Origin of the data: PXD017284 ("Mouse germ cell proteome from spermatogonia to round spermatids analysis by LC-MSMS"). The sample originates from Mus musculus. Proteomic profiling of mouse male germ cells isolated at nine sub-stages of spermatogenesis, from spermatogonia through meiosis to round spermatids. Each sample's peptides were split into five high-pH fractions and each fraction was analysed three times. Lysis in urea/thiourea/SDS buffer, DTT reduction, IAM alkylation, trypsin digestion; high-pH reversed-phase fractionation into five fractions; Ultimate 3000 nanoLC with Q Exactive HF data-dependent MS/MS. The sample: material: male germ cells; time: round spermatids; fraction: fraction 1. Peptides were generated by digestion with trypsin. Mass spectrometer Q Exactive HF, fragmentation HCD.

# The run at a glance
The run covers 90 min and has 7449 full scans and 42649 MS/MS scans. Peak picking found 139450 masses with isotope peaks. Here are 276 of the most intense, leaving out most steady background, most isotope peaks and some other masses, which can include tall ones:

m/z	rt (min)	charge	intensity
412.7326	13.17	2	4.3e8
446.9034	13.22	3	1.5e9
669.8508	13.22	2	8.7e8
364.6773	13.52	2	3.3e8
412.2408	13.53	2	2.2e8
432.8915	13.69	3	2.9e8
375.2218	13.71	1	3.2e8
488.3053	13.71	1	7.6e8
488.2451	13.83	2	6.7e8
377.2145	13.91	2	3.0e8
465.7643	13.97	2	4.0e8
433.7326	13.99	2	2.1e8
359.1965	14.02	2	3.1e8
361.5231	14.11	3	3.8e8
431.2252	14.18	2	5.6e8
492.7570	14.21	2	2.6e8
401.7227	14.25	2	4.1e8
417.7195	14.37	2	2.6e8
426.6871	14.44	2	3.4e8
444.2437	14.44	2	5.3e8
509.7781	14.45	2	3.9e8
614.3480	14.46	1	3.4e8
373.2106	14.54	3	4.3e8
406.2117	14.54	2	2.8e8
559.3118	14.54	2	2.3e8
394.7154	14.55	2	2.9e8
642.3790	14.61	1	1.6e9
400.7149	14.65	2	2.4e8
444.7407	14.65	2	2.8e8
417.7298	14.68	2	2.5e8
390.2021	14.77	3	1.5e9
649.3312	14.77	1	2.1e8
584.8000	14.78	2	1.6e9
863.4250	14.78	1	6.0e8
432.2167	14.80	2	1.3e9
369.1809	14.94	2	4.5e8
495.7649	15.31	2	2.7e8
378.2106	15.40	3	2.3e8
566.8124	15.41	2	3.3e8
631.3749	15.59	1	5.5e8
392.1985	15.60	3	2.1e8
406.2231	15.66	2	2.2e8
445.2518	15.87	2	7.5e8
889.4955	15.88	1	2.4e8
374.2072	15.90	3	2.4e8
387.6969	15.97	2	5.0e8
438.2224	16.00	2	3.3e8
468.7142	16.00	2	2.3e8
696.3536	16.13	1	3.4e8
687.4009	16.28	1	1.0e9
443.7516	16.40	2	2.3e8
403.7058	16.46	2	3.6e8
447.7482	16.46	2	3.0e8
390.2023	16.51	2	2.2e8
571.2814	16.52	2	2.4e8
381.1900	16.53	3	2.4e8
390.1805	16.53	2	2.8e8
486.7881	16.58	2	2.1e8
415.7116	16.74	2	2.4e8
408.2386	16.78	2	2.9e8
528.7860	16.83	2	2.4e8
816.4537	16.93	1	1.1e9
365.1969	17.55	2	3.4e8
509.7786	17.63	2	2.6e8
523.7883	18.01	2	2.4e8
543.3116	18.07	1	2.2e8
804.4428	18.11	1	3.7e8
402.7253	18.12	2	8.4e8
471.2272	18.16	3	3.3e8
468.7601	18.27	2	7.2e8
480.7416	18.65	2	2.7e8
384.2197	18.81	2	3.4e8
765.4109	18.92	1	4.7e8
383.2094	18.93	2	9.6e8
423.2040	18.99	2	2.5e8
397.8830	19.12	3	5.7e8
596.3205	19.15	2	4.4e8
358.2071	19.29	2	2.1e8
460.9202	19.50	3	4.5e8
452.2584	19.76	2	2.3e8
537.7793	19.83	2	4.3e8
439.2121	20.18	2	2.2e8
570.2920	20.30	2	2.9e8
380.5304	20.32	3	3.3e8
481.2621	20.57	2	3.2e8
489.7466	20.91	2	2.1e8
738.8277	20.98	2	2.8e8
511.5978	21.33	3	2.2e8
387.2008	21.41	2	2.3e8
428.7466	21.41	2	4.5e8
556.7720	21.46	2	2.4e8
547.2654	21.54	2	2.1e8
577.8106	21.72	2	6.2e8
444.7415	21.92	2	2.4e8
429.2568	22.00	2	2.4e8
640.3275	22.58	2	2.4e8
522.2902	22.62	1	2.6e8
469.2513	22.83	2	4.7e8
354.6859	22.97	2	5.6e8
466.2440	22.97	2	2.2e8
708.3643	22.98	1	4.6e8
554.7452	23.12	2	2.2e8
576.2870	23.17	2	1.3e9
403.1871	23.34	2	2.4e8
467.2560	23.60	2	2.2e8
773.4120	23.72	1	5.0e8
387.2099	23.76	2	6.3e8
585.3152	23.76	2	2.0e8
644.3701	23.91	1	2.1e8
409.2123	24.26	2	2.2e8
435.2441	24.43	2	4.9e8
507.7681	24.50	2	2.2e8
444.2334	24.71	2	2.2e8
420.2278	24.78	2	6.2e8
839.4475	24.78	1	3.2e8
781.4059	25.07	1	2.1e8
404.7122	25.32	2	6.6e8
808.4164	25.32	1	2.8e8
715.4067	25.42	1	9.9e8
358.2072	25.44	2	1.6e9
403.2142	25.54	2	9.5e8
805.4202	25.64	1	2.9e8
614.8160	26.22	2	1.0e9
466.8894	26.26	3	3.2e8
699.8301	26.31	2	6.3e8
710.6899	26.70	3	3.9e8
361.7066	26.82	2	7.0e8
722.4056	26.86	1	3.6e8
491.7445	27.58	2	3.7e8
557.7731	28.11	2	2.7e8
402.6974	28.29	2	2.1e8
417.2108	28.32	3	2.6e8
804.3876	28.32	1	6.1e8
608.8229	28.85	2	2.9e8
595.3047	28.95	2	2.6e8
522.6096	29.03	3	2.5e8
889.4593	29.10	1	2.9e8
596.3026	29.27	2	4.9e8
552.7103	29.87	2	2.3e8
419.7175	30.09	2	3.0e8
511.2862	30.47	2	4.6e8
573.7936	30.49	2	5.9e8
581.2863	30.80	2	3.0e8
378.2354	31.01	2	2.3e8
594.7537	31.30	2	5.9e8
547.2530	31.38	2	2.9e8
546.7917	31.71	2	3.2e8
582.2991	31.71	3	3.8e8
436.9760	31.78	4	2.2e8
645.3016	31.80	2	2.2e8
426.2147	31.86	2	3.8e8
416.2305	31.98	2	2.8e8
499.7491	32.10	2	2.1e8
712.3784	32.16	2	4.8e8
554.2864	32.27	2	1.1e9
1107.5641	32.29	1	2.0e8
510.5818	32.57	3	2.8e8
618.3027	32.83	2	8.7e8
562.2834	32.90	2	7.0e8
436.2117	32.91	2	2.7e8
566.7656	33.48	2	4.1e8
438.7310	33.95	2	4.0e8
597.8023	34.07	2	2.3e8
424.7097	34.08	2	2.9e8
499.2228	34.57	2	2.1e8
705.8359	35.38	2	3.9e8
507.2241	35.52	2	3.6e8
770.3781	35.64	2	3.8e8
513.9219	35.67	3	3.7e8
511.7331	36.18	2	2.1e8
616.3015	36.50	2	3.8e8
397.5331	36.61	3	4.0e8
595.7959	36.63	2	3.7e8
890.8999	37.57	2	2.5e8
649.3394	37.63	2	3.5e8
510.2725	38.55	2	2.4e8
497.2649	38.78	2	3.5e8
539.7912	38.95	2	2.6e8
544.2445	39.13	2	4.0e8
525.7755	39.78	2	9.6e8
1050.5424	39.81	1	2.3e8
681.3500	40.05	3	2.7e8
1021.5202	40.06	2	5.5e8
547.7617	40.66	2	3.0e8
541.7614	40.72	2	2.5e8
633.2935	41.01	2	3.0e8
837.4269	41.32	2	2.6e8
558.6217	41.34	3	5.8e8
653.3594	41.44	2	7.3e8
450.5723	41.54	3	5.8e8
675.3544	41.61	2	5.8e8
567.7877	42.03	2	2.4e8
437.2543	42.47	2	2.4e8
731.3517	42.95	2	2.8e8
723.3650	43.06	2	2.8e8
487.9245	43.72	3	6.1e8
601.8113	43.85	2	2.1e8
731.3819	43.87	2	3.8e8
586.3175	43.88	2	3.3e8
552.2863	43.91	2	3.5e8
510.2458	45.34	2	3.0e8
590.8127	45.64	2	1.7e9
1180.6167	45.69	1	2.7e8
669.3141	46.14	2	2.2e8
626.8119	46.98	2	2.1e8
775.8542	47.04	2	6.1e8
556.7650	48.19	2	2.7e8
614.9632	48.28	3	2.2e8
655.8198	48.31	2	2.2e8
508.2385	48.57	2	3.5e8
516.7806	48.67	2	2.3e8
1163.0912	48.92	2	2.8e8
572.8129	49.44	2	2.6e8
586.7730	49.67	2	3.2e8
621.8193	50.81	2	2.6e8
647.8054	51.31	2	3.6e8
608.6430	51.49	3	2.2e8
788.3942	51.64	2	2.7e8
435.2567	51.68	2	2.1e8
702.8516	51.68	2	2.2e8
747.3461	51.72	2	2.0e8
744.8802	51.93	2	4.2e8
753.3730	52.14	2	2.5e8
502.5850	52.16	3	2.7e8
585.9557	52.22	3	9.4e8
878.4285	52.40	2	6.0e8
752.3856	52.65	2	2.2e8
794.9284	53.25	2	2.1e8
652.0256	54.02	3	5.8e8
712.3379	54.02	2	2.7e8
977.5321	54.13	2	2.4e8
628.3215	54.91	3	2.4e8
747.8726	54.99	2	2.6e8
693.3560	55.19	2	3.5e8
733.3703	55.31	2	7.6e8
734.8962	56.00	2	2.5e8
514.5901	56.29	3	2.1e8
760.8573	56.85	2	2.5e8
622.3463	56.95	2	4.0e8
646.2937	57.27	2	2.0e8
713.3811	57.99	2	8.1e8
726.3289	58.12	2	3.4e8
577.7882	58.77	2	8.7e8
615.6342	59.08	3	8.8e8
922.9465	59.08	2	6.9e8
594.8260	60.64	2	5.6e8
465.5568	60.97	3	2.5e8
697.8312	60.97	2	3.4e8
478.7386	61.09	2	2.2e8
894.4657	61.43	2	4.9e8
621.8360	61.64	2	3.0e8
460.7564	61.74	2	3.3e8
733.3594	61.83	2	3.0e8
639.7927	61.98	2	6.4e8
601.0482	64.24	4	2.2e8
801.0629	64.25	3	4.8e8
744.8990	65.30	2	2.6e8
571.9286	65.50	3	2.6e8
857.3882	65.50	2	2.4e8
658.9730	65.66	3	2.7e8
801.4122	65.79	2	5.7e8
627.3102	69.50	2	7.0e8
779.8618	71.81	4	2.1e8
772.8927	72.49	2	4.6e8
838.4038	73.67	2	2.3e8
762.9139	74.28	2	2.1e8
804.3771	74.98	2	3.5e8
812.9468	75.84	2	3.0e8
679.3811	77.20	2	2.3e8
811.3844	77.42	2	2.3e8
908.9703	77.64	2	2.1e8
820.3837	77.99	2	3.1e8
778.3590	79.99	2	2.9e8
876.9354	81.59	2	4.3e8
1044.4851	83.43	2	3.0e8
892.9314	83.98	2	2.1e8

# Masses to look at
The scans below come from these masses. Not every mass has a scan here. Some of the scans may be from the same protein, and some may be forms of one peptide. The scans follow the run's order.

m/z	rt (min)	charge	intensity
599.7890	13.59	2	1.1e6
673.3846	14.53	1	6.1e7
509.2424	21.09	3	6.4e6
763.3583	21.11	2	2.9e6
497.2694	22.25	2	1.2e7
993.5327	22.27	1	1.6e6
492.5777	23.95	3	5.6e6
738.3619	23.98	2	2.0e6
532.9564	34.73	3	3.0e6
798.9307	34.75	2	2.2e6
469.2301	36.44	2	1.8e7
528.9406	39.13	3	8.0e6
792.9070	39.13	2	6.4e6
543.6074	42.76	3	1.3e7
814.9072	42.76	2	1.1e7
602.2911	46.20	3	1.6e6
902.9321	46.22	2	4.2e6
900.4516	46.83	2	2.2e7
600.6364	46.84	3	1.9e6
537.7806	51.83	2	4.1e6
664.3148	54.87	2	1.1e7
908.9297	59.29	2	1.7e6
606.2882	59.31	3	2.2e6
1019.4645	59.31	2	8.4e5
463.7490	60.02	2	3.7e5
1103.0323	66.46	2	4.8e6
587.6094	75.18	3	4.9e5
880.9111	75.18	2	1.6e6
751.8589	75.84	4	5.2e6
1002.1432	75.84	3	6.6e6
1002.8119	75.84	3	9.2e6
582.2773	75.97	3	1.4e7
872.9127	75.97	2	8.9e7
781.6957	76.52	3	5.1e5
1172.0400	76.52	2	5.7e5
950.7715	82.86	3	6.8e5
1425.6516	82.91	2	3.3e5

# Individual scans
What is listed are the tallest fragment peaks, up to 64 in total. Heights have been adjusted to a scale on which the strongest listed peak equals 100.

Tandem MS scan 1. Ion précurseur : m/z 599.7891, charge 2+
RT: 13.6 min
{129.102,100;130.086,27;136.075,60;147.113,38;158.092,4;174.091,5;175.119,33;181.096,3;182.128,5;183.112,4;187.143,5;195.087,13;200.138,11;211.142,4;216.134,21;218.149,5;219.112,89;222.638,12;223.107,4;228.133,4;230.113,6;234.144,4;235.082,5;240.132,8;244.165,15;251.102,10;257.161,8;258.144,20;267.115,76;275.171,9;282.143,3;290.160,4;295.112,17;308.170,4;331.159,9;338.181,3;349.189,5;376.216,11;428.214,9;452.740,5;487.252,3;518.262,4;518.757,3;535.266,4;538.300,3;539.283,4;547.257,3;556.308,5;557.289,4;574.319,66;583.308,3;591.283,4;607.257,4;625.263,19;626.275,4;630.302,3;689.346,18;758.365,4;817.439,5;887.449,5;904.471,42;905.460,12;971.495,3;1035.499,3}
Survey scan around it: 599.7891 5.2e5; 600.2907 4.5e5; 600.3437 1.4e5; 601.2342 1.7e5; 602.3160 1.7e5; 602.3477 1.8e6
Peptide call: YMSKDPTTQK - 99%
Assignments: 129.102 (y1-H2O+), 130.086 (y1-NH3+), 136.075 (Y immonium), 147.113 (y1+), 216.134 (internal-SK), 230.113 (internal-TQ), 257.161 (y2-H2O+), 258.144 (y2-NH3+), 267.115 (a2+), 275.171 (y2+), 295.112 (b2+), 331.159 (internal-SKD), 376.216 (y3+), 428.214 (internal-SKDP), 452.740 (y8++), 518.262 (y9++), 556.308 (y5-H2O+), 557.289 (y5-NH3+), 574.319 (y5+), 591.283 (prec-NH3++), 607.257 (b5-H2O+), 625.263 (b5+), 689.346 (y6+), 817.439 (y7+), 887.449 (y8-NH3+), 904.471 (y8+)

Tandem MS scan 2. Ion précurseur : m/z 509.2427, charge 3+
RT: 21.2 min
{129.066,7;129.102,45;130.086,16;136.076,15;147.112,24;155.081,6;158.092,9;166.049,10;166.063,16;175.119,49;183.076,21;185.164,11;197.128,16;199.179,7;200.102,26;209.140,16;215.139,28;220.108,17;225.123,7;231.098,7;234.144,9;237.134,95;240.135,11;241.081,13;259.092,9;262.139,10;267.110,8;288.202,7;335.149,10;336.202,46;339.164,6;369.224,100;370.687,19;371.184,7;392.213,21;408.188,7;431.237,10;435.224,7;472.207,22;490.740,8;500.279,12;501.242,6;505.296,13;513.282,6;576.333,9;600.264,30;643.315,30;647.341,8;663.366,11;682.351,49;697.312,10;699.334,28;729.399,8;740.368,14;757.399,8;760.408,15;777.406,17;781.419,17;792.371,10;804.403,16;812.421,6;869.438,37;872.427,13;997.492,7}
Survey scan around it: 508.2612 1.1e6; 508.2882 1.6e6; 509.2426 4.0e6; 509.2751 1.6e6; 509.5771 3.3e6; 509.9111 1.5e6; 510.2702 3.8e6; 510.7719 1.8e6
Peptide call: AQEEAQGLVQHC(+57.02)R - 99%
Assignments: 158.092 (y1-NH3+), 175.119 (y1+), 183.076 (b2-NH3+), 200.102 (b2+), 335.149 (y2+), 435.224 (y7++), 472.207 (y3+), 490.740 (y8-NH3++), 600.264 (y4+), 699.334 (y5+), 812.421 (y6+), 869.438 (y7+), 997.492 (y8+)

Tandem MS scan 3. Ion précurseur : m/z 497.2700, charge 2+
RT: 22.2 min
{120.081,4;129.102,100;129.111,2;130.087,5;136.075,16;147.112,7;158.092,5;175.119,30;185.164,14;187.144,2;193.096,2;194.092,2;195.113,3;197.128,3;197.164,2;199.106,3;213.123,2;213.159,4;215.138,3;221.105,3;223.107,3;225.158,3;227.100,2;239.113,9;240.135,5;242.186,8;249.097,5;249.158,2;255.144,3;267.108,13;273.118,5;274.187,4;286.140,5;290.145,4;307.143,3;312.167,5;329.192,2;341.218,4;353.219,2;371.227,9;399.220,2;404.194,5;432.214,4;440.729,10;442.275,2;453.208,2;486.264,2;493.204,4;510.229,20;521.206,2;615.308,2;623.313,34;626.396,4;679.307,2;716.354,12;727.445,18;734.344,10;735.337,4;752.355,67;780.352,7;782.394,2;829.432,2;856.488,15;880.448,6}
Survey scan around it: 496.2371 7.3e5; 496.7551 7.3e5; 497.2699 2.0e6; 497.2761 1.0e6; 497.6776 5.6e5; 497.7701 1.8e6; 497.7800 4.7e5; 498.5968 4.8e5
Peptide call: LKELGYDR - 99%
Assignments: 136.075 (Y immonium), 158.092 (y1-NH3+), 175.119 (y1+), 225.158 (b2-NH3+), 242.186 (b2+), 273.118 (y2-NH3+), 290.145 (y2+), 353.219 (b3-H2O+), 371.227 (b3+), 432.214 (y7-NH3++), 440.729 (y7++), 453.208 (y3+), 493.204 (y4-NH3+), 510.229 (y4+), 623.313 (y5+), 734.344 (y6-H2O+), 752.355 (y6+), 880.448 (y7+)

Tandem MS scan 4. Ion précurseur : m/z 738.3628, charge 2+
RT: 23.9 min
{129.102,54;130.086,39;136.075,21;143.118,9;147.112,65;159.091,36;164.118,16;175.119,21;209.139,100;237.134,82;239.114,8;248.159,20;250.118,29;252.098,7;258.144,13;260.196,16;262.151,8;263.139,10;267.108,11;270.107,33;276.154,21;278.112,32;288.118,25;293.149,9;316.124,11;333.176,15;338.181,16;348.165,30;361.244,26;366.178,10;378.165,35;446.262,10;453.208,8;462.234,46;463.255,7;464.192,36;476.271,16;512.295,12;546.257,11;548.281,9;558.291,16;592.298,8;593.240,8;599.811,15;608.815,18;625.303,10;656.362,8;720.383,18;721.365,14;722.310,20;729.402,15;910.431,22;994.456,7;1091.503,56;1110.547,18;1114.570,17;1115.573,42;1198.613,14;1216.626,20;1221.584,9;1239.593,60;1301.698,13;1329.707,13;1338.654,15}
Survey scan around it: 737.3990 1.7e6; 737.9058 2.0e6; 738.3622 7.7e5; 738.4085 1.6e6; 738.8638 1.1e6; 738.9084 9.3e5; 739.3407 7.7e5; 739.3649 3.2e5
Peptide call: HVESIGDPEHISR - 99%
Assignments: 175.119 (y1+), 209.139 (a2+), 237.134 (b2+), 258.144 (internal-SIG), 262.151 (y2+), 270.107 (internal-GDP), 338.181 (a3+), 348.165 (b3-H2O+), 366.178 (b3+), 453.208 (b4+), 512.295 (y4+), 548.281 (b5-H2O+), 720.383 (y6-H2O+), 721.365 (y6-NH3+), 910.431 (y8+), 1110.547 (y10+), 1221.584 (y11-H2O+), 1239.593 (y11+), 1338.654 (y12+)

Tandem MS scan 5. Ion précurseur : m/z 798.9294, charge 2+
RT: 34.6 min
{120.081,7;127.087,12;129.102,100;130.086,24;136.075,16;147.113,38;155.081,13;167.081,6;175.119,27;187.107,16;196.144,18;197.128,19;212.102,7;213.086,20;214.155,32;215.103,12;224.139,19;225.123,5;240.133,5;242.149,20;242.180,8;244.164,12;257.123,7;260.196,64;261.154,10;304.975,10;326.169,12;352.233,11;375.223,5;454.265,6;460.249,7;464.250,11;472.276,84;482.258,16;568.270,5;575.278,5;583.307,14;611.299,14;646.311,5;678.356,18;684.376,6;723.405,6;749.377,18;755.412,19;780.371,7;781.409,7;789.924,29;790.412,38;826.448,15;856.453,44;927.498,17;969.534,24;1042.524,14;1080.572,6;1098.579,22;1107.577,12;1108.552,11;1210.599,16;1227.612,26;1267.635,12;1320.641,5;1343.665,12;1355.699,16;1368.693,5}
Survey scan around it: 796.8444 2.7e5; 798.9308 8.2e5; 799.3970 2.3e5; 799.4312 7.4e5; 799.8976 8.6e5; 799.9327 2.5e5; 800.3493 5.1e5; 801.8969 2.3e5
Peptide call: QLKEELGAQQPDLK - 99%
Assignments: 129.102 (y1-H2O+), 130.086 (y1-NH3+), 147.113 (y1+), 213.086 (internal-PD), 214.155 (a2+), 224.139 (b2-H2O+), 225.123 (b2-NH3+), 242.149 (b2+), 257.123 (internal-QQ), 260.196 (y2+), 326.169 (internal-PDL), 352.233 (b3-H2O+), 375.223 (y3+), 454.265 (y4-H2O+), 472.276 (y4+), 482.258 (b4-NH3+), 583.307 (y5-NH3+), 611.299 (b5-NH3+), 678.356 (y12++), 723.405 (b6-H2O+), 781.409 (b7-NH3+), 789.924 (prec-H2O++), 790.412 (prec-NH3++), 856.453 (y8+), 969.534 (y9+), 1080.572 (y10-H2O+), 1098.579 (y10+), 1107.577 (b10-H2O+), 1108.552 (b10-NH3+), 1210.599 (y11-NH3+), 1227.612 (y11+), 1320.641 (b12-NH3+), 1355.699 (y12+)

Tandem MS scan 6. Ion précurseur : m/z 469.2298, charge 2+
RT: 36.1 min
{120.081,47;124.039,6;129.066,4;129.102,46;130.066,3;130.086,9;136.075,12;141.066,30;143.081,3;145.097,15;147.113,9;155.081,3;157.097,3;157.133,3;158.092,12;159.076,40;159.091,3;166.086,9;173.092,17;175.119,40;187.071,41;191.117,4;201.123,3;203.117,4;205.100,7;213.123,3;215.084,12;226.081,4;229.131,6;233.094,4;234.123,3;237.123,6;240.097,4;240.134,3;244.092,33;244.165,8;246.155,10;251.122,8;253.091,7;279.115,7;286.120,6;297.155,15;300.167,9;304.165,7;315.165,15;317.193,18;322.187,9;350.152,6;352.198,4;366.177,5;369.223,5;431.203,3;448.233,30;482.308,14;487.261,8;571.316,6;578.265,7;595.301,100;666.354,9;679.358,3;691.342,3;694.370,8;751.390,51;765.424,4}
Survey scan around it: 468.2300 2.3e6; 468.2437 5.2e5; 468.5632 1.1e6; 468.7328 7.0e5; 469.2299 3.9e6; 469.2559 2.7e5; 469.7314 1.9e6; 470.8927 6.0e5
Peptide call: GEGVFMAAR - 99%
Assignments: 120.081 (F immonium), 129.102 (internal-GV-CO), 143.081 (internal-AA), 157.097 (internal-GV), 158.092 (y1-NH3+), 159.076 (a2+), 175.119 (y1+), 187.071 (b2+), 226.081 (b3-H2O+), 229.131 (y2-NH3+), 244.092 (b3+), 246.155 (y2+), 251.122 (internal-FM-CO), 279.115 (internal-FM), 300.167 (y3-NH3+), 304.165 (internal-GVF), 317.193 (y3+), 350.152 (internal-FMA), 431.203 (y4-NH3+), 448.233 (y4+), 595.301 (y5+), 694.370 (y6+), 751.390 (y7+)

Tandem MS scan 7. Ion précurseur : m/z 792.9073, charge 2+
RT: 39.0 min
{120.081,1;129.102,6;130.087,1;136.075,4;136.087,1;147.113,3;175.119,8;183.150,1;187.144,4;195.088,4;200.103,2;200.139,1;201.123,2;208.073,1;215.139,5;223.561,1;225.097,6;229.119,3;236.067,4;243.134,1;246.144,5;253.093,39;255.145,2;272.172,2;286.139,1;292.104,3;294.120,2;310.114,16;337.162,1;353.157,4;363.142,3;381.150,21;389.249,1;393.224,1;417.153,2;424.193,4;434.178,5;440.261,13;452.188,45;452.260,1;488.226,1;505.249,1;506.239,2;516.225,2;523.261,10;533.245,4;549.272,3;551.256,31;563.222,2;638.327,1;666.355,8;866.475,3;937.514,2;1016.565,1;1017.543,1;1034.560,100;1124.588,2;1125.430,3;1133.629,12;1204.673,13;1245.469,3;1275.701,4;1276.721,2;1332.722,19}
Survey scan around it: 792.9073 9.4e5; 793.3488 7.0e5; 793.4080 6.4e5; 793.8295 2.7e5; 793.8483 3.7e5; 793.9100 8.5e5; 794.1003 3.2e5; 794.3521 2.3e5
Peptide call: DHGAAVPASLPEPAPR - 99%
Assignments: 175.119 (y1+), 195.088 (internal-HG), 200.103 (internal-GAA), 201.123 (internal-SL), 225.097 (a2+), 253.093 (b2+), 255.145 (y2-NH3+), 272.172 (y2+), 292.104 (b3-H2O+), 310.114 (b3+), 337.162 (internal-HGAA), 353.157 (a4+), 363.142 (b4-H2O+), 381.150 (b4+), 424.193 (a5+), 434.178 (b5-H2O+), 440.261 (y4+), 452.188 (b5+), 523.261 (a6+), 533.245 (b6-H2O+), 551.256 (b6+), 666.355 (y6+), 866.475 (y8+), 937.514 (y9+), 1017.543 (y10-NH3+), 1034.560 (y10+), 1133.629 (y11+), 1204.673 (y12+), 1275.701 (y13+), 1332.722 (y14+)

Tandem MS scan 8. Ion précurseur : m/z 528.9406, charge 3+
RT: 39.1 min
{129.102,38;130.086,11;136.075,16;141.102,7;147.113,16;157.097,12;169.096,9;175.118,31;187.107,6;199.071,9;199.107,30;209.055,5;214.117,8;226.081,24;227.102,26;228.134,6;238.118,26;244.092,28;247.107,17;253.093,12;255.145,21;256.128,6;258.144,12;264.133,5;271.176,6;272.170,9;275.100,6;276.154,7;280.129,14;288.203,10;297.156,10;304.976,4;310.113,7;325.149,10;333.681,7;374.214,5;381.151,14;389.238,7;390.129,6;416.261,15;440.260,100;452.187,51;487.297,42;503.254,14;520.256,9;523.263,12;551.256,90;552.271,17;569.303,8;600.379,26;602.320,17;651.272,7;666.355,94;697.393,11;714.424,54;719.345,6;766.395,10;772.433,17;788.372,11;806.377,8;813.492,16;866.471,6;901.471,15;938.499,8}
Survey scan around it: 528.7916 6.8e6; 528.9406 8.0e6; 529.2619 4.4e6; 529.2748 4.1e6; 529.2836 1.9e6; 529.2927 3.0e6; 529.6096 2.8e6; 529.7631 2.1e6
The same neutral mass as scan 7, at another charge and at about the same time. Recurring here: that scan's b4+, b5+, b6+, y1+, y2+, y4+, y6+ and y8+.
Peptide call: DHGAAVPASLPEPAPR - 99%
Assignments: 141.102 (internal-PA-CO), 169.096 (internal-PA), 175.118 (y1+), 199.107 (internal-PE-CO), 227.102 (internal-PE), 238.118 (internal-PAS-H2O), 253.093 (b2+), 255.145 (y2-NH3+), 256.128 (internal-PAS), 272.170 (y2+), 310.113 (b3+), 333.681 (y6++), 381.151 (b4+), 440.260 (y4+), 452.187 (b5+), 523.263 (prec-NH3+++), 551.256 (b6+), 552.271 (y5-NH3+), 569.303 (y5+), 666.355 (y6+), 719.345 (b8+), 788.372 (b9-H2O+), 806.377 (b9+), 866.471 (y8+)

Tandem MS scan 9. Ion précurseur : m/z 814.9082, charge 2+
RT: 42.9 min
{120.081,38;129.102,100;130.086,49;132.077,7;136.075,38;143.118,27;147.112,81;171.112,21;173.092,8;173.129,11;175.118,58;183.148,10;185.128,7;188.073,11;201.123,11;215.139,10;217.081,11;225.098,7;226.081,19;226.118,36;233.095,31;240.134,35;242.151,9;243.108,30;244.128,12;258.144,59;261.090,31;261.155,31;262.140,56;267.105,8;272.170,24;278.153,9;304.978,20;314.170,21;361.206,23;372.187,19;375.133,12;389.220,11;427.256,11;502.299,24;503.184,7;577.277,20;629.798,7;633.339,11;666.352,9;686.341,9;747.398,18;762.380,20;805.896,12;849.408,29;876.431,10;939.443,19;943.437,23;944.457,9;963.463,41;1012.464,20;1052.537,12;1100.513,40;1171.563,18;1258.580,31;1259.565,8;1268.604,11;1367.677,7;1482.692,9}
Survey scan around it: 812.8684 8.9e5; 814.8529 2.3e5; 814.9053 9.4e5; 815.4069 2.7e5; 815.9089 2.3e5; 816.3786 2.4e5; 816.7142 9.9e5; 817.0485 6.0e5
Peptide call: GLSLSAHSEGLSEVDK - 99%
Assignments: 129.102 (y1-H2O+), 130.086 (y1-NH3+), 143.118 (a2+), 147.112 (y1+), 171.112 (b2+), 173.129 (internal-LS-CO), 201.123 (internal-LS), 217.081 (internal-SE), 225.098 (internal-HS), 240.134 (b3-H2O+), 244.128 (y2-H2O+), 258.144 (b3+), 262.140 (y2+), 361.206 (y3+), 577.277 (y5+), 629.798 (y12++), 666.352 (b7+), 686.341 (y13++), 747.398 (y7+), 805.896 (prec-H2O++), 876.431 (y8+), 939.443 (b10+), 963.463 (y9+), 1052.537 (b11+), 1100.513 (y10+), 1171.563 (y11+), 1258.580 (y12+), 1268.604 (b13+), 1367.677 (b14+), 1482.692 (b15+)

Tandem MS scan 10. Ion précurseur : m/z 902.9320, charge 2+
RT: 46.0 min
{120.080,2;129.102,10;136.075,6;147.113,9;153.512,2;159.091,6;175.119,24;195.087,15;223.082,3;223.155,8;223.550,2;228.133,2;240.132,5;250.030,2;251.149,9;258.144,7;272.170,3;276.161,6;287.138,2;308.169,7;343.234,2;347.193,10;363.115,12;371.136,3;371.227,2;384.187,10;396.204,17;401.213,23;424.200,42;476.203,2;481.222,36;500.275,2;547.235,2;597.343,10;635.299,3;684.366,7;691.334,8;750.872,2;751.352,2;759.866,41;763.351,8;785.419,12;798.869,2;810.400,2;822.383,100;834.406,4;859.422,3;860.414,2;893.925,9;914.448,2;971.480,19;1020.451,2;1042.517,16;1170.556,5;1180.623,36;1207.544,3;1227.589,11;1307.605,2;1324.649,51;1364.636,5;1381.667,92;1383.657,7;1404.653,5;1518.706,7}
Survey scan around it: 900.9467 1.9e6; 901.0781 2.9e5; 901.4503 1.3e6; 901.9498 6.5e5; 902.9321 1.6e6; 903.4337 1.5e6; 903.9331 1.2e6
Peptide call: (+26.02)-M(+15.99)LHGPGQAGETSPVPER - 85% or another sequence or form - 15%
Assignments: 175.119 (y1+), 195.087 (internal-HG), 223.155 (internal-LH-CO), 251.149 (internal-LH), 287.138 (b2+), 308.169 (internal-LHG), 384.187 (y3-NH3+), 396.204 (a3+), 401.213 (y3+), 424.200 (b3+), 481.222 (b4+), 500.275 (y4+), 597.343 (y5+), 635.299 (b6+), 684.366 (y6+), 691.334 (y14++), 750.872 (y15-H2O++), 751.352 (b15++), 759.866 (y15++), 763.351 (b7+), 785.419 (y7+), 834.406 (b8+), 893.925 (prec-H2O++), 914.448 (y8+), 971.480 (y9+), 1020.451 (b10+), 1042.517 (y10+), 1170.556 (y11+), 1227.589 (y12+), 1307.605 (y13-NH3+), 1324.649 (y13+), 1364.636 (y14-NH3+), 1381.667 (y14+), 1404.653 (b14+), 1518.706 (y15+)

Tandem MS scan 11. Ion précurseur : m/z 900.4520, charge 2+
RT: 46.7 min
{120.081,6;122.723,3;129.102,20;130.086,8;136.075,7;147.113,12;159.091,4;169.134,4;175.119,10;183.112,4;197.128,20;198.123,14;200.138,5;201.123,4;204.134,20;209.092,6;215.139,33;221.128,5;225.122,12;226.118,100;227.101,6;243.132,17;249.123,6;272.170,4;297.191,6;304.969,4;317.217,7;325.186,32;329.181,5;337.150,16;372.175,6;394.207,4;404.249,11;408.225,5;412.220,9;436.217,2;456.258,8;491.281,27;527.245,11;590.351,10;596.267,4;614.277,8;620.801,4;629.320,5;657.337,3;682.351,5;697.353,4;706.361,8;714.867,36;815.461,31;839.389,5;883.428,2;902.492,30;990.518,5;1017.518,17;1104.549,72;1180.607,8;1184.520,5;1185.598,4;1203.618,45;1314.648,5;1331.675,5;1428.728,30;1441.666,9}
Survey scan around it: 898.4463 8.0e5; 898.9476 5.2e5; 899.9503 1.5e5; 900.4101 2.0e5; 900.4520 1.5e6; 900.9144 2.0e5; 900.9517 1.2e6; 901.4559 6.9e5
Peptide call: ELEPQVSDSPQVSSLGK - 99%
Assignments: 129.102 (y1-H2O+), 130.086 (y1-NH3+), 147.113 (y1+), 183.112 (internal-SL-H2O), 198.123 (internal-PQ-CO), 201.123 (internal-SL), 204.134 (y2+), 209.092 (internal-EP-H2O), 215.139 (a2+), 225.122 (b2-H2O+), 226.118 (internal-PQ), 227.101 (internal-EP), 243.132 (b2+), 317.217 (y3+), 325.186 (internal-PQV), 372.175 (b3+), 404.249 (y4+), 412.220 (internal-PQVS), 491.281 (y5+), 527.245 (internal-PQVSD), 590.351 (y6+), 614.277 (internal-PQVSDS), 657.337 (y13-H2O++), 706.361 (y14-NH3++), 714.867 (y14++), 815.461 (y8+), 902.492 (y9+), 1017.518 (y10+), 1104.549 (y11+), 1185.598 (y12-H2O+), 1203.618 (y12+), 1314.648 (y13-NH3+), 1331.675 (y13+), 1428.728 (y14+)

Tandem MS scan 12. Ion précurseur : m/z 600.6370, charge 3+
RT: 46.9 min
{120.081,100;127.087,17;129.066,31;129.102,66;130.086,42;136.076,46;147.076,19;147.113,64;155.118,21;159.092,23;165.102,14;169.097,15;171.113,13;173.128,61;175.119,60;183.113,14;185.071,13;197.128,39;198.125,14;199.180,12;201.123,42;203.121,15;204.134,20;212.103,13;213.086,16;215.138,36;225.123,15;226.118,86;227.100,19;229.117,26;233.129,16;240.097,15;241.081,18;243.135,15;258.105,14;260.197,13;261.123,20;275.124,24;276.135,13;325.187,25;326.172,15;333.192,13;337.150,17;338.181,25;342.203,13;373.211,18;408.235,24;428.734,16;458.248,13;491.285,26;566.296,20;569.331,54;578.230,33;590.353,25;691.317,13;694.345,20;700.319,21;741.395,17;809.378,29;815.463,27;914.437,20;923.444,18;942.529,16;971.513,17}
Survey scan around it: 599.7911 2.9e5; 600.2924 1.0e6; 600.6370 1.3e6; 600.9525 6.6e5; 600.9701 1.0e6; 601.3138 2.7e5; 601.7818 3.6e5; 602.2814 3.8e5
Same neutral mass as scan 11, at another charge and at about the same time. The peaks in common include that scan's b2+, y1+, y2+, y5+, y6+ and y8+.
Peptide call: ELEPQVSDSPQVSSLGK - 90%
Assignments: 129.102 (y1-H2O+), 130.086 (y1-NH3+), 147.113 (y1+), 204.134 (y2+), 215.138 (a2+), 225.123 (b2-H2O+), 243.135 (b2+), 408.235 (y8++), 491.285 (y5+), 590.353 (y6+), 815.463 (y8+)

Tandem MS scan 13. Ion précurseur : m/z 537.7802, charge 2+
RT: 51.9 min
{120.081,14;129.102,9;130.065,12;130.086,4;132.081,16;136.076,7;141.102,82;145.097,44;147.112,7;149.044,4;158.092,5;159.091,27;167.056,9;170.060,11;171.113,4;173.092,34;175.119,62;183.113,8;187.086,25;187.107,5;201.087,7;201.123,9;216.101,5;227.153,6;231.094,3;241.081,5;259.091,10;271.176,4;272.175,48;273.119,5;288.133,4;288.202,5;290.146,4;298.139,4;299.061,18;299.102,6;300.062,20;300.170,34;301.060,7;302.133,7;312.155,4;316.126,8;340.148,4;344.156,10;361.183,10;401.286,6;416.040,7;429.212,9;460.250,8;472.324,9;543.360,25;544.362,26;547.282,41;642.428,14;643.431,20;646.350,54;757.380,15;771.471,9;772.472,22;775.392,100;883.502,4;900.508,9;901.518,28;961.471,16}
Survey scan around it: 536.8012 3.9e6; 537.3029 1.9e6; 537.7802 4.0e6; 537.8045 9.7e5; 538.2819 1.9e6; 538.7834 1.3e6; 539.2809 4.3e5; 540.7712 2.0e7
Peptide call: LWEVSVADR - 99%
Assignments: 158.092 (y1-NH3+), 159.091 (W immonium), 171.113 (internal-VA), 175.119 (y1+), 187.107 (internal-VS), 272.175 (a2+), 273.119 (y2-NH3+), 290.146 (y2+), 300.170 (b2+), 344.156 (y3-NH3+), 361.183 (y3+), 429.212 (b3+), 460.250 (y4+), 547.282 (y5+), 646.350 (y6+), 757.380 (y7-H2O+), 775.392 (y7+), 961.471 (y8+)

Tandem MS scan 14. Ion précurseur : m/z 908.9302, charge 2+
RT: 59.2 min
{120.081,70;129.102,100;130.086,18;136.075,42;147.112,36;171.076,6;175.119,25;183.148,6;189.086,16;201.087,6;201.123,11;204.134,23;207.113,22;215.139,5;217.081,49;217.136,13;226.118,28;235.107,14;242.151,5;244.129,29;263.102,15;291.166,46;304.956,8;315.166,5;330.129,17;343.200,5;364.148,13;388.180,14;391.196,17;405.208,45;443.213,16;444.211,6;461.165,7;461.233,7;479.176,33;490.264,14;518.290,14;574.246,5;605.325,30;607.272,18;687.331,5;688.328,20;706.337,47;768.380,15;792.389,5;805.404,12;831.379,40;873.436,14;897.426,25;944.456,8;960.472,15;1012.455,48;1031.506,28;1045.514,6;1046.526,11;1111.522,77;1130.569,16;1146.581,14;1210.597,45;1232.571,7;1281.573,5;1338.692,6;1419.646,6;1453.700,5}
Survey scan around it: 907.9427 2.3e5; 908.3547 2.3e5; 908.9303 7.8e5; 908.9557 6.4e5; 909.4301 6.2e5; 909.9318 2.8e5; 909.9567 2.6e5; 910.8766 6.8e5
Peptide call: TDFDKVVDEYSLNSGK - 99%
Assignments: 120.081 (F immonium), 129.102 (y1-H2O+), 130.086 (y1-NH3+), 136.075 (Y immonium), 147.112 (y1+), 189.086 (a2+), 201.123 (internal-SL), 204.134 (y2+), 217.081 (b2+), 235.107 (internal-DF-CO), 244.129 (internal-DK), 263.102 (internal-DF), 291.166 (y3+), 315.166 (internal-SLN), 364.148 (b3+), 388.180 (y4-NH3+), 391.196 (internal-FDK), 405.208 (y4+), 443.213 (internal-VVDE), 461.165 (b4-H2O+), 479.176 (b4+), 490.264 (internal-FDKV), 518.290 (y5+), 605.325 (y6+), 607.272 (b5+), 688.328 (b6-H2O+), 706.337 (b6+), 768.380 (y7+), 792.389 (y14-NH3++), 805.404 (b7+), 897.426 (y8+), 1012.455 (y9+), 1111.522 (y10+), 1210.597 (y11+), 1281.573 (b11-H2O+), 1338.692 (y12+), 1453.700 (y13+)
Likely co-fragmented peptide: MIAEELVASGGAQVQDAK/2 at m/z 908.96, with 461.233 (y4+), 873.436 (y9+), 960.472 (y10+), 1031.506 (y11+), 1130.569 (y12+)

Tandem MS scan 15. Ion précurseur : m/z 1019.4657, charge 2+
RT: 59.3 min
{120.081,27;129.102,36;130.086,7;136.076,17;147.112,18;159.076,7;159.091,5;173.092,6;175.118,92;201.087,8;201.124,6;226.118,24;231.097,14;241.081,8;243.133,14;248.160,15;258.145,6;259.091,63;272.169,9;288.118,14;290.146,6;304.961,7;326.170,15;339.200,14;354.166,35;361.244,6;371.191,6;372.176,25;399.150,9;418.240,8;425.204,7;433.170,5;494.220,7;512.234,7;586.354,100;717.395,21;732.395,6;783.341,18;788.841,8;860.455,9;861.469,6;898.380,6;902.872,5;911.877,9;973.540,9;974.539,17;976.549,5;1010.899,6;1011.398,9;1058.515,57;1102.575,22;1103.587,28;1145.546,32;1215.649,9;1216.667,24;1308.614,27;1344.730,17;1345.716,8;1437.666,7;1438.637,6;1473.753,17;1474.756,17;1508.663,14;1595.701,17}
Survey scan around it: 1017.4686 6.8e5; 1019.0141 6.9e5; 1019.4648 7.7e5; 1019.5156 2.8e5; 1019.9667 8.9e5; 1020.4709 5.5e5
Peptide call: EELASAEYSPDEMPQLTK - 99%
Assignments: 129.102 (y1-H2O+), 130.086 (y1-NH3+), 136.076 (Y immonium), 147.112 (y1+), 159.076 (internal-AS), 173.092 (internal-AE-CO), 201.087 (internal-AE), 226.118 (internal-PQ), 231.097 (a2+), 241.081 (b2-H2O+), 243.133 (internal-EL), 248.160 (y2+), 259.091 (b2+), 288.118 (internal-SAE), 339.200 (internal-PQL), 354.166 (b3-H2O+), 361.244 (y3+), 372.176 (b3+), 425.204 (b4-H2O+), 512.234 (b5-H2O+), 586.354 (y5+), 717.395 (y6+), 1058.515 (y9+), 1145.546 (y10+), 1308.614 (y11+)

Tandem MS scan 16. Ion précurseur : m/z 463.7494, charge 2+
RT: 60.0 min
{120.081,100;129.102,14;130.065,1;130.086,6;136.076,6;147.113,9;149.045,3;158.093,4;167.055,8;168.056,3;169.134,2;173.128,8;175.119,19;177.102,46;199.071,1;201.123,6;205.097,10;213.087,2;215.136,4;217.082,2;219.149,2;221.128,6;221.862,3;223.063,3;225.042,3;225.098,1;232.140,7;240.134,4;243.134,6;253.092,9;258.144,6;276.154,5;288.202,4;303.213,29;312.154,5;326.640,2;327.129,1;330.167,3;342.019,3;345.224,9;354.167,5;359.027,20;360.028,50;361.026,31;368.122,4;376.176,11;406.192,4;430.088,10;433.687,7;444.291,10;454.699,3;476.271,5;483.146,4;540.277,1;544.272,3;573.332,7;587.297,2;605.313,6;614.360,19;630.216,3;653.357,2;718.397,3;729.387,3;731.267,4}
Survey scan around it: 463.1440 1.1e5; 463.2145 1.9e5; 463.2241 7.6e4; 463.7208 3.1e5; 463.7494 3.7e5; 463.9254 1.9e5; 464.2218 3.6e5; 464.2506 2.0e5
Peptide call: (-17.03)-QELEVLGR - 90%
Assignments: 158.093 (y1-NH3+), 175.119 (y1+), 213.087 (a2+), 232.140 (y2+), 345.224 (y3+), 354.167 (b3+), 444.291 (y4+), 573.332 (y5+)

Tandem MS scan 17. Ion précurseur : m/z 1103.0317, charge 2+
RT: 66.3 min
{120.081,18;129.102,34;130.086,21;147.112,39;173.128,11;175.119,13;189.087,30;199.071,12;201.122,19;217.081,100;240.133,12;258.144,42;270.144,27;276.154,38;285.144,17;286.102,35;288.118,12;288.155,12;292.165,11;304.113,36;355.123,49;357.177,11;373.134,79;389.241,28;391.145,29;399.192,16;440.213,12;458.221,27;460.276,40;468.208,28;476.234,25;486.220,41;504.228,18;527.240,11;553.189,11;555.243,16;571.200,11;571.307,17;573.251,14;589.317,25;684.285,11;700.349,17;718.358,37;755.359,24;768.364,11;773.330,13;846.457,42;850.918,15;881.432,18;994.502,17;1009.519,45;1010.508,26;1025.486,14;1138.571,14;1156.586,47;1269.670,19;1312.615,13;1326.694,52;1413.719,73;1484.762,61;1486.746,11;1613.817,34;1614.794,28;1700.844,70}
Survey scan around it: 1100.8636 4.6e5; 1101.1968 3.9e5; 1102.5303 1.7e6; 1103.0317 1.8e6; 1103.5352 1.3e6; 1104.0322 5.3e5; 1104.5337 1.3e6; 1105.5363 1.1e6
Peptide call: SESSLSEASGLFYKEEALEK selected as M+1 - 99%
Assignments: 120.081 (F immonium), 129.102 (y1-H2O+), 130.086 (y1-NH3+), 147.112 (y1+), 173.128 (internal-SL-CO), 189.087 (a2+), 199.071 (b2-H2O+), 201.122 (internal-SL), 217.081 (b2+), 258.144 (y2-H2O+), 270.144 (internal-SSL-H2O), 276.154 (y2+), 286.102 (b3-H2O+), 288.118 (internal-SEA), 288.155 (internal-SSL), 292.165 (internal-YK), 304.113 (b3+), 373.134 (b4-H2O+), 389.241 (y3+), 391.145 (b4+), 458.221 (internal-KEEA), 460.276 (y4+), 476.234 (a5+), 486.220 (b5-H2O+), 504.228 (b5+), 571.307 (y5-H2O+), 573.251 (b6-H2O+), 589.317 (y5+), 700.349 (y6-H2O+), 718.358 (y6+), 773.330 (b8-H2O+), 846.457 (y7+), 850.918 (y15++), 994.502 (y18++), 1009.519 (y8+), 1138.571 (y9-H2O+), 1156.586 (y9+), 1269.670 (y10+), 1326.694 (y11+), 1413.719 (y12+), 1484.762 (y13+), 1613.817 (y14+), 1700.844 (y15+)

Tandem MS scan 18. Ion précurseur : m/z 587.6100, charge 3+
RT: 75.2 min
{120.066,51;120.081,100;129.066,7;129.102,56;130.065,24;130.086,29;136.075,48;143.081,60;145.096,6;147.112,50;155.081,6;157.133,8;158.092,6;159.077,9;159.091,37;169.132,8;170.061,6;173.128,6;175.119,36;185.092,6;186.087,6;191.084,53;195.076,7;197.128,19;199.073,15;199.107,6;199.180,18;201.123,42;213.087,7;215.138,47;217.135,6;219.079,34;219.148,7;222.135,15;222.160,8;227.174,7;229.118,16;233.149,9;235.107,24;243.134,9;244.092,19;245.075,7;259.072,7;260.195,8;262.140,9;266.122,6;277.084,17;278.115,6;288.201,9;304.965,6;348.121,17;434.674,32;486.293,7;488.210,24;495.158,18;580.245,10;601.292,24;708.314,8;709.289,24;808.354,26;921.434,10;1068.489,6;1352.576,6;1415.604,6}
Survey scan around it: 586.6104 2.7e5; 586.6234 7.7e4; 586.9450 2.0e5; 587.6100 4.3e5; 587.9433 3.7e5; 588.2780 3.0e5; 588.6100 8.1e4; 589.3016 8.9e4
Peptide call: SMEM(+15.99)LVEHQAQDILT - 90%
Assignments: 120.066 (y1+), 191.084 (a2+), 215.138 (y2-H2O+), 219.079 (b2+), 233.149 (y2+), 348.121 (b3+), 495.158 (b4+), 1415.604 (b12+)

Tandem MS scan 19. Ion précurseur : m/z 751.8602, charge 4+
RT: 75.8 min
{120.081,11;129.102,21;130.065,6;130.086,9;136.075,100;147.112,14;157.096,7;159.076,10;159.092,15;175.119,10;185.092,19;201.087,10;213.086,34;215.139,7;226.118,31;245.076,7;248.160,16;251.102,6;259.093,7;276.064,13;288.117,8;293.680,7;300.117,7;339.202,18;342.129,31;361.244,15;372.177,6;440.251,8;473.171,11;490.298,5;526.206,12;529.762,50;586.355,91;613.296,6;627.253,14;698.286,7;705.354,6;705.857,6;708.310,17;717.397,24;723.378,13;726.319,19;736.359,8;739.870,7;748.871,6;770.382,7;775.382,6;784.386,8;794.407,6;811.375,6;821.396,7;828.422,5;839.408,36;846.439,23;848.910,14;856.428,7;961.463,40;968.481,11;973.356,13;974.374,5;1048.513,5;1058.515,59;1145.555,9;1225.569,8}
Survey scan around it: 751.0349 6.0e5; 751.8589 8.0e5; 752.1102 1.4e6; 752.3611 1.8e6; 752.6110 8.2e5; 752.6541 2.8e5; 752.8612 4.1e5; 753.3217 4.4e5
Relative to scan 15, the neutral mass is about 966.49 Da heavier. Shared peaks include scan 15's y1+, y2+, y3+, y5+, y6+, y9+ and y10+.
Peptide call: DC(+57.02)IHTVLKEELASAEYSPDEMPQLTK - 99%
Assignments: 129.102 (y1-H2O+), 130.086 (y1-NH3+), 136.075 (Y immonium), 147.112 (y1+), 157.096 (internal-SP-CO), 159.076 (internal-AS), 185.092 (internal-SP), 201.087 (internal-AE), 213.086 (internal-PD), 215.139 (internal-LT), 226.118 (internal-PQ), 245.076 (internal-DE), 248.160 (y2+), 251.102 (internal-YS), 259.093 (internal-EE), 276.064 (b2+), 288.117 (internal-SAE), 293.680 (y5++), 300.117 (internal-SPD), 339.202 (internal-PQL), 342.129 (internal-PDE), 361.244 (y3+), 372.177 (internal-EEL), 440.251 (internal-PQLT), 473.171 (internal-PDEM), 526.206 (b4+), 529.762 (y9++), 586.355 (y5+), 613.296 (b10++), 627.253 (b5+), 705.354 (b12++), 705.857 (b12++ isotope), 708.310 (b6-H2O+), 717.397 (y6+), 726.319 (b6+), 739.870 (b13-H2O++), 748.871 (b13++), 775.382 (b14-H2O++), 784.386 (b14++), 821.396 (b7-H2O+), 828.422 (y7-H2O+), 839.408 (b7+), 846.439 (y7+), 848.910 (b15++), 961.463 (y8+), 1058.515 (y9+), 1145.555 (y10+)

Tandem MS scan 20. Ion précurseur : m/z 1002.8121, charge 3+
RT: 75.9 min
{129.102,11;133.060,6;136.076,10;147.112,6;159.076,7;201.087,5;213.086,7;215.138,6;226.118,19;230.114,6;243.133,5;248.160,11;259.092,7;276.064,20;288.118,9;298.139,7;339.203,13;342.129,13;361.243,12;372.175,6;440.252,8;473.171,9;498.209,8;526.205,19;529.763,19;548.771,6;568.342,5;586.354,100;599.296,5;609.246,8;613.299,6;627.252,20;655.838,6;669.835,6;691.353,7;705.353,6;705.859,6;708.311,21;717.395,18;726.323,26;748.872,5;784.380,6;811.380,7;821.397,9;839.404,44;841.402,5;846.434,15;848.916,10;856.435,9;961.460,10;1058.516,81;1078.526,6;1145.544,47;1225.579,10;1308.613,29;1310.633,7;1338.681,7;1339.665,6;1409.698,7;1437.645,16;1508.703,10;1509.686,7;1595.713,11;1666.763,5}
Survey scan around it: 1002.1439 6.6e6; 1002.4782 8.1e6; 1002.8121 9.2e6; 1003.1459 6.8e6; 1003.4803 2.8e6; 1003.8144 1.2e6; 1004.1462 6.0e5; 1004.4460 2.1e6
Peptide call: DC(+57.02)IHTVLKEELASAEYSPDEMPQLTK selected as M+2 - 99%
Assignments: 129.102 (y1-H2O+), 136.076 (Y immonium), 147.112 (y1+), 159.076 (internal-AS), 201.087 (internal-AE), 213.086 (internal-PD), 215.138 (internal-LT), 226.118 (internal-PQ), 230.114 (internal-ASA), 243.133 (internal-EL), 248.160 (y2+), 259.092 (internal-EE), 276.064 (b2+), 288.118 (internal-SAE), 339.203 (internal-PQL), 342.129 (internal-PDE), 361.243 (y3+), 372.175 (internal-EEL), 440.252 (internal-PQLT), 473.171 (internal-PDEM), 498.209 (a4+), 526.205 (b4+), 529.763 (y9++), 548.771 (b9++), 568.342 (y5-H2O+), 586.354 (y5+), 609.246 (b5-H2O+), 613.299 (b10++), 627.252 (b5+), 669.835 (b11++), 705.353 (b12++), 705.859 (b12++ isotope), 708.311 (b6-H2O+), 717.395 (y6+), 726.323 (b6+), 748.872 (b13++), 784.380 (b14++), 821.397 (b7-H2O+), 839.404 (b7+), 846.434 (y7+), 848.916 (b15++), 961.460 (y8+), 1058.516 (y9+), 1078.526 (b9-H2O+), 1145.544 (y10+), 1225.579 (b10+), 1308.613 (y11+), 1338.681 (b11+), 1409.698 (b12+), 1437.645 (y12+), 1508.703 (y13+), 1595.713 (y14+), 1666.763 (y15+)

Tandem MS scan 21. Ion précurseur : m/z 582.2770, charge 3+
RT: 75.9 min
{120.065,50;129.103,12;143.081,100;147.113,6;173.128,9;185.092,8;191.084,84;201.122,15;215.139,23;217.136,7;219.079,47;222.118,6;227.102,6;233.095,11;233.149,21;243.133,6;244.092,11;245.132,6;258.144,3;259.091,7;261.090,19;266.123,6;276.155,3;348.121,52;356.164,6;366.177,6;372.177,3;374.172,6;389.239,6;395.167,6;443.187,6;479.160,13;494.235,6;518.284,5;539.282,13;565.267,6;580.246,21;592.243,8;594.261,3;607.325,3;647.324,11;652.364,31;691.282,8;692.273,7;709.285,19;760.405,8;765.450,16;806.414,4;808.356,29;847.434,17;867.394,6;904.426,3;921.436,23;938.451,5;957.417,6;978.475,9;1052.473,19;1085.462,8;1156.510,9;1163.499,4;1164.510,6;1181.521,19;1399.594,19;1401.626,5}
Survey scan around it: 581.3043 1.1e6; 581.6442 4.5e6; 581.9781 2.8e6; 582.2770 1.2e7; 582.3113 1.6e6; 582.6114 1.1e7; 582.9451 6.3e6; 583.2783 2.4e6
Relative to scan 18, the neutral mass is about 16.00 Da lighter. The peaks in common include that scan's b2+, b3+, y1+ and y2+. Moved by the same mass: that scan's b4+ to 479.160, b12+ to 1399.594.
Peptide call: SMEMLVEHQAQDILT - 99%
Assignments: 120.065 (y1+), 191.084 (a2+), 215.139 (y2-H2O+), 219.079 (b2+), 233.149 (y2+), 348.121 (b3+), 356.164 (internal-EML-H2O), 366.177 (internal-VEH), 374.172 (internal-EML), 395.167 (internal-EHQ), 443.187 (internal-QAQD), 479.160 (b4+), 494.235 (internal-VEHQ), 592.243 (b5+), 957.417 (b8+), 1085.462 (b9+), 1156.510 (b10+), 1399.594 (b12+)
Likely co-fragmented peptide: KPSPEILMSLEELEK/3 at m/z 581.64, with 147.113 (y1+), 276.155 (y2+), 389.239 (y3+), 518.284 (y4+), 539.282 (b5+), 647.324 (y5+), 652.364 (b6+), 760.405 (y6+), 765.450 (b7+), 847.434 (y7+), 978.475 (y8+)

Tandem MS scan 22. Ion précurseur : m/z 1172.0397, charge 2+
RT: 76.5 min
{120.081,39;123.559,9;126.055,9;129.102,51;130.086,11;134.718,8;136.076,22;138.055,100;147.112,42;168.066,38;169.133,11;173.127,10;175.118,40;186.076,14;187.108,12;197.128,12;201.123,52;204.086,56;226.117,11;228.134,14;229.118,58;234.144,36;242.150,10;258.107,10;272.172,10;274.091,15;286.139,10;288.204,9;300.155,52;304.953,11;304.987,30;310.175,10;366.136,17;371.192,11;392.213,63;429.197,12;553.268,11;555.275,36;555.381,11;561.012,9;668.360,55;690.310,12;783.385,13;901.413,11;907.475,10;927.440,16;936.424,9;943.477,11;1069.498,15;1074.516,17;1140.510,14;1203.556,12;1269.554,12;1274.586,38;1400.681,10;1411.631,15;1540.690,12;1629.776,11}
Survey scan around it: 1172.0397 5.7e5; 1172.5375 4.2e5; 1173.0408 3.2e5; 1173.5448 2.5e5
Peptide call: DIAAGDFIEHAEFSGN(+0.98)LYGTSK - 98%
Assignments: 120.081 (F immonium), 129.102 (y1-H2O+), 130.086 (y1-NH3+), 136.076 (Y immonium), 147.112 (y1+), 201.123 (a2+), 229.118 (b2+), 234.144 (y2+), 286.139 (internal-GN(+0.98)L), 300.155 (b3+), 371.192 (b4+), 392.213 (y4+), 555.275 (y5+), 668.360 (y6+), 690.310 (b7+), 783.385 (y7+), 927.440 (y9+), 1069.498 (b10+), 1074.516 (y10+), 1203.556 (y11+), 1269.554 (b12+), 1274.586 (y12+), 1411.631 (y13+), 1540.690 (y14+)

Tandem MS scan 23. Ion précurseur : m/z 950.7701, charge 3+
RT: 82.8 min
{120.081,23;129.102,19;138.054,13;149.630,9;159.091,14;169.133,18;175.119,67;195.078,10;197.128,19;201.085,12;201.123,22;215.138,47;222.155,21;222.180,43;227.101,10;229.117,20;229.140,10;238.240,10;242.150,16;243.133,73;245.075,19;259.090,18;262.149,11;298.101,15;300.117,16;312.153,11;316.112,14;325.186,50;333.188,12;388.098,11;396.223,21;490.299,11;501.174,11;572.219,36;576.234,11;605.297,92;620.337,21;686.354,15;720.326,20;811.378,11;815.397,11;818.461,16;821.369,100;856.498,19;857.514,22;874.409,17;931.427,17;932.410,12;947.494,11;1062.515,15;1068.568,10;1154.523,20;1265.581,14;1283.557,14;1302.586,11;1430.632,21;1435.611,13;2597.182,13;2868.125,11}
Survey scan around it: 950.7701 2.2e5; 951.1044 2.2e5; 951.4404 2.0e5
Peptide call: ELPVQAYWEADLEDELQTDGSQASR - 90%
Assignments: 159.091 (W immonium), 169.133 (internal-PV-CO), 175.119 (y1+), 197.128 (internal-PV), 201.085 (internal-EA), 201.123 (internal-DL-CO), 215.138 (a2+), 229.117 (internal-DL), 242.150 (internal-LQ), 243.133 (b2+), 245.075 (internal-ED), 262.149 (y2+), 298.101 (internal-EAD-H2O), 316.112 (internal-EAD), 325.186 (internal-PVQ), 333.188 (y3+), 396.223 (internal-PVQA), 605.297 (y6+), 620.337 (b6-H2O+), 720.326 (y7+), 821.369 (y8+), 931.427 (y9-H2O+), 932.410 (y17++), 1062.515 (y10+), 1302.586 (b11+), 1435.611 (y13+)

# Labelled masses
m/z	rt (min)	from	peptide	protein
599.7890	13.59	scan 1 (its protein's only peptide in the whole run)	YMSKDPTTQK	Terf2 (rests on one peptide)
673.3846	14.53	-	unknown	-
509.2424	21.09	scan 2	AQEEAQGLVQHC(+57.02)R	Donson
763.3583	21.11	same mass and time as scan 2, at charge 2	AQEEAQGLVQHC(+57.02)R	Donson
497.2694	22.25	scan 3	LKELGYDR	Dynlt2b
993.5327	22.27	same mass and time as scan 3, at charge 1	LKELGYDR	Dynlt2b
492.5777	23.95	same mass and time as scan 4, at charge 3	HVESIGDPEHISR	Lrpap1
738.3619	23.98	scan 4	HVESIGDPEHISR	Lrpap1
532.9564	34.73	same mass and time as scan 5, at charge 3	QLKEELGAQQPDLK	Spr
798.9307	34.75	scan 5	QLKEELGAQQPDLK	Spr
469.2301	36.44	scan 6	GEGVFMAAR	Dynlt2b
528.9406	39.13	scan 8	DHGAAVPASLPEPAPR	Donson
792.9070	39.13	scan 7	DHGAAVPASLPEPAPR	Donson
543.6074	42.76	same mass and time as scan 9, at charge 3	GLSLSAHSEGLSEVDK	Dynlt2b
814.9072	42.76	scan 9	GLSLSAHSEGLSEVDK	Dynlt2b
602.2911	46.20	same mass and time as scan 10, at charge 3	(+26.02)-M(+15.99)LHGPGQAGETSPVPER	Hk1
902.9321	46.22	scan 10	(+26.02)-M(+15.99)LHGPGQAGETSPVPER	Hk1
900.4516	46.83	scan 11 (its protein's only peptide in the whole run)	ELEPQVSDSPQVSSLGK	Tex12 (rests on one peptide)
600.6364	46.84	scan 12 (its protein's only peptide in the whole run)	ELEPQVSDSPQVSSLGK	Tex12 (rests on one peptide)
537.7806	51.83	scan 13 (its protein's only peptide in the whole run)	LWEVSVADR	Nkiras2 (rests on one peptide)
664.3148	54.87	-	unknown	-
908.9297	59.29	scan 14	TDFDKVVDEYSLNSGK	Hk1
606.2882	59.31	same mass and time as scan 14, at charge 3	TDFDKVVDEYSLNSGK	Hk1
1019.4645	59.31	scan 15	EELASAEYSPDEMPQLTK	Dynlt2b
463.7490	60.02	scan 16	(-17.03)-QELEVLGR	Bid
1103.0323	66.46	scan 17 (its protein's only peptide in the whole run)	SESSLSEASGLFYKEEALEK selected as M+1	Tex12 (rests on one peptide)
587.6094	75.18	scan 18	SMEM(+15.99)LVEHQAQDILT	Psmd13
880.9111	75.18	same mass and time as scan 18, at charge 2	SMEM(+15.99)LVEHQAQDILT	Psmd13
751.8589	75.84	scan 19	DC(+57.02)IHTVLKEELASAEYSPDEMPQLTK	Dynlt2b
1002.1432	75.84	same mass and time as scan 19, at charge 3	DC(+57.02)IHTVLKEELASAEYSPDEMPQLTK	Dynlt2b
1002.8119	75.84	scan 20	DC(+57.02)IHTVLKEELASAEYSPDEMPQLTK selected as M+2	Dynlt2b
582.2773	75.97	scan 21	SMEMLVEHQAQDILT	Psmd13
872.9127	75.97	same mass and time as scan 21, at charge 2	SMEMLVEHQAQDILT	Psmd13
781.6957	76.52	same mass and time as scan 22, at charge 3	DIAAGDFIEHAEFSGN(+0.98)LYGTSK	Guk1
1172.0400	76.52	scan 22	DIAAGDFIEHAEFSGN(+0.98)LYGTSK	Guk1
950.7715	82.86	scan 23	ELPVQAYWEADLEDELQTDGSQASR	Bid
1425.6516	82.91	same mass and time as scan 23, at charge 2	ELPVQAYWEADLEDELQTDGSQASR	Bid

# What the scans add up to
- Scans 2, 7 and 8: 2 peptides of Protein downstream neighbor of Son (Donson, Q9QXP4). These scans cover residues 28-43 and 174-186 of its 560 residues.
- Scans 3, 6, 9, 15, 19 and 20: 5 peptides of Dynein light chain Tctex-type protein 2B (Dynlt2b, Q9CQ66). These scans cover residues 7-22, 48-73, 83-90 and 104-112 of its 144 residues.
- Scans 10 and 14: 2 peptides of Hexokinase-1 (Hk1, P17710). These scans cover residues 11-27 and 779-794 of its 974 residues.
- Scans 11, 12 and 17: 2 peptides of Testis-expressed protein 12 (Tex12, Q9CR81). These scans cover residues 19-55 of its 123 residues.
- Scans 16 and 23: 2 peptides of BH3-interacting domain death agonist (Bid, P70444). These scans cover residues 33-65 of its 195 residues.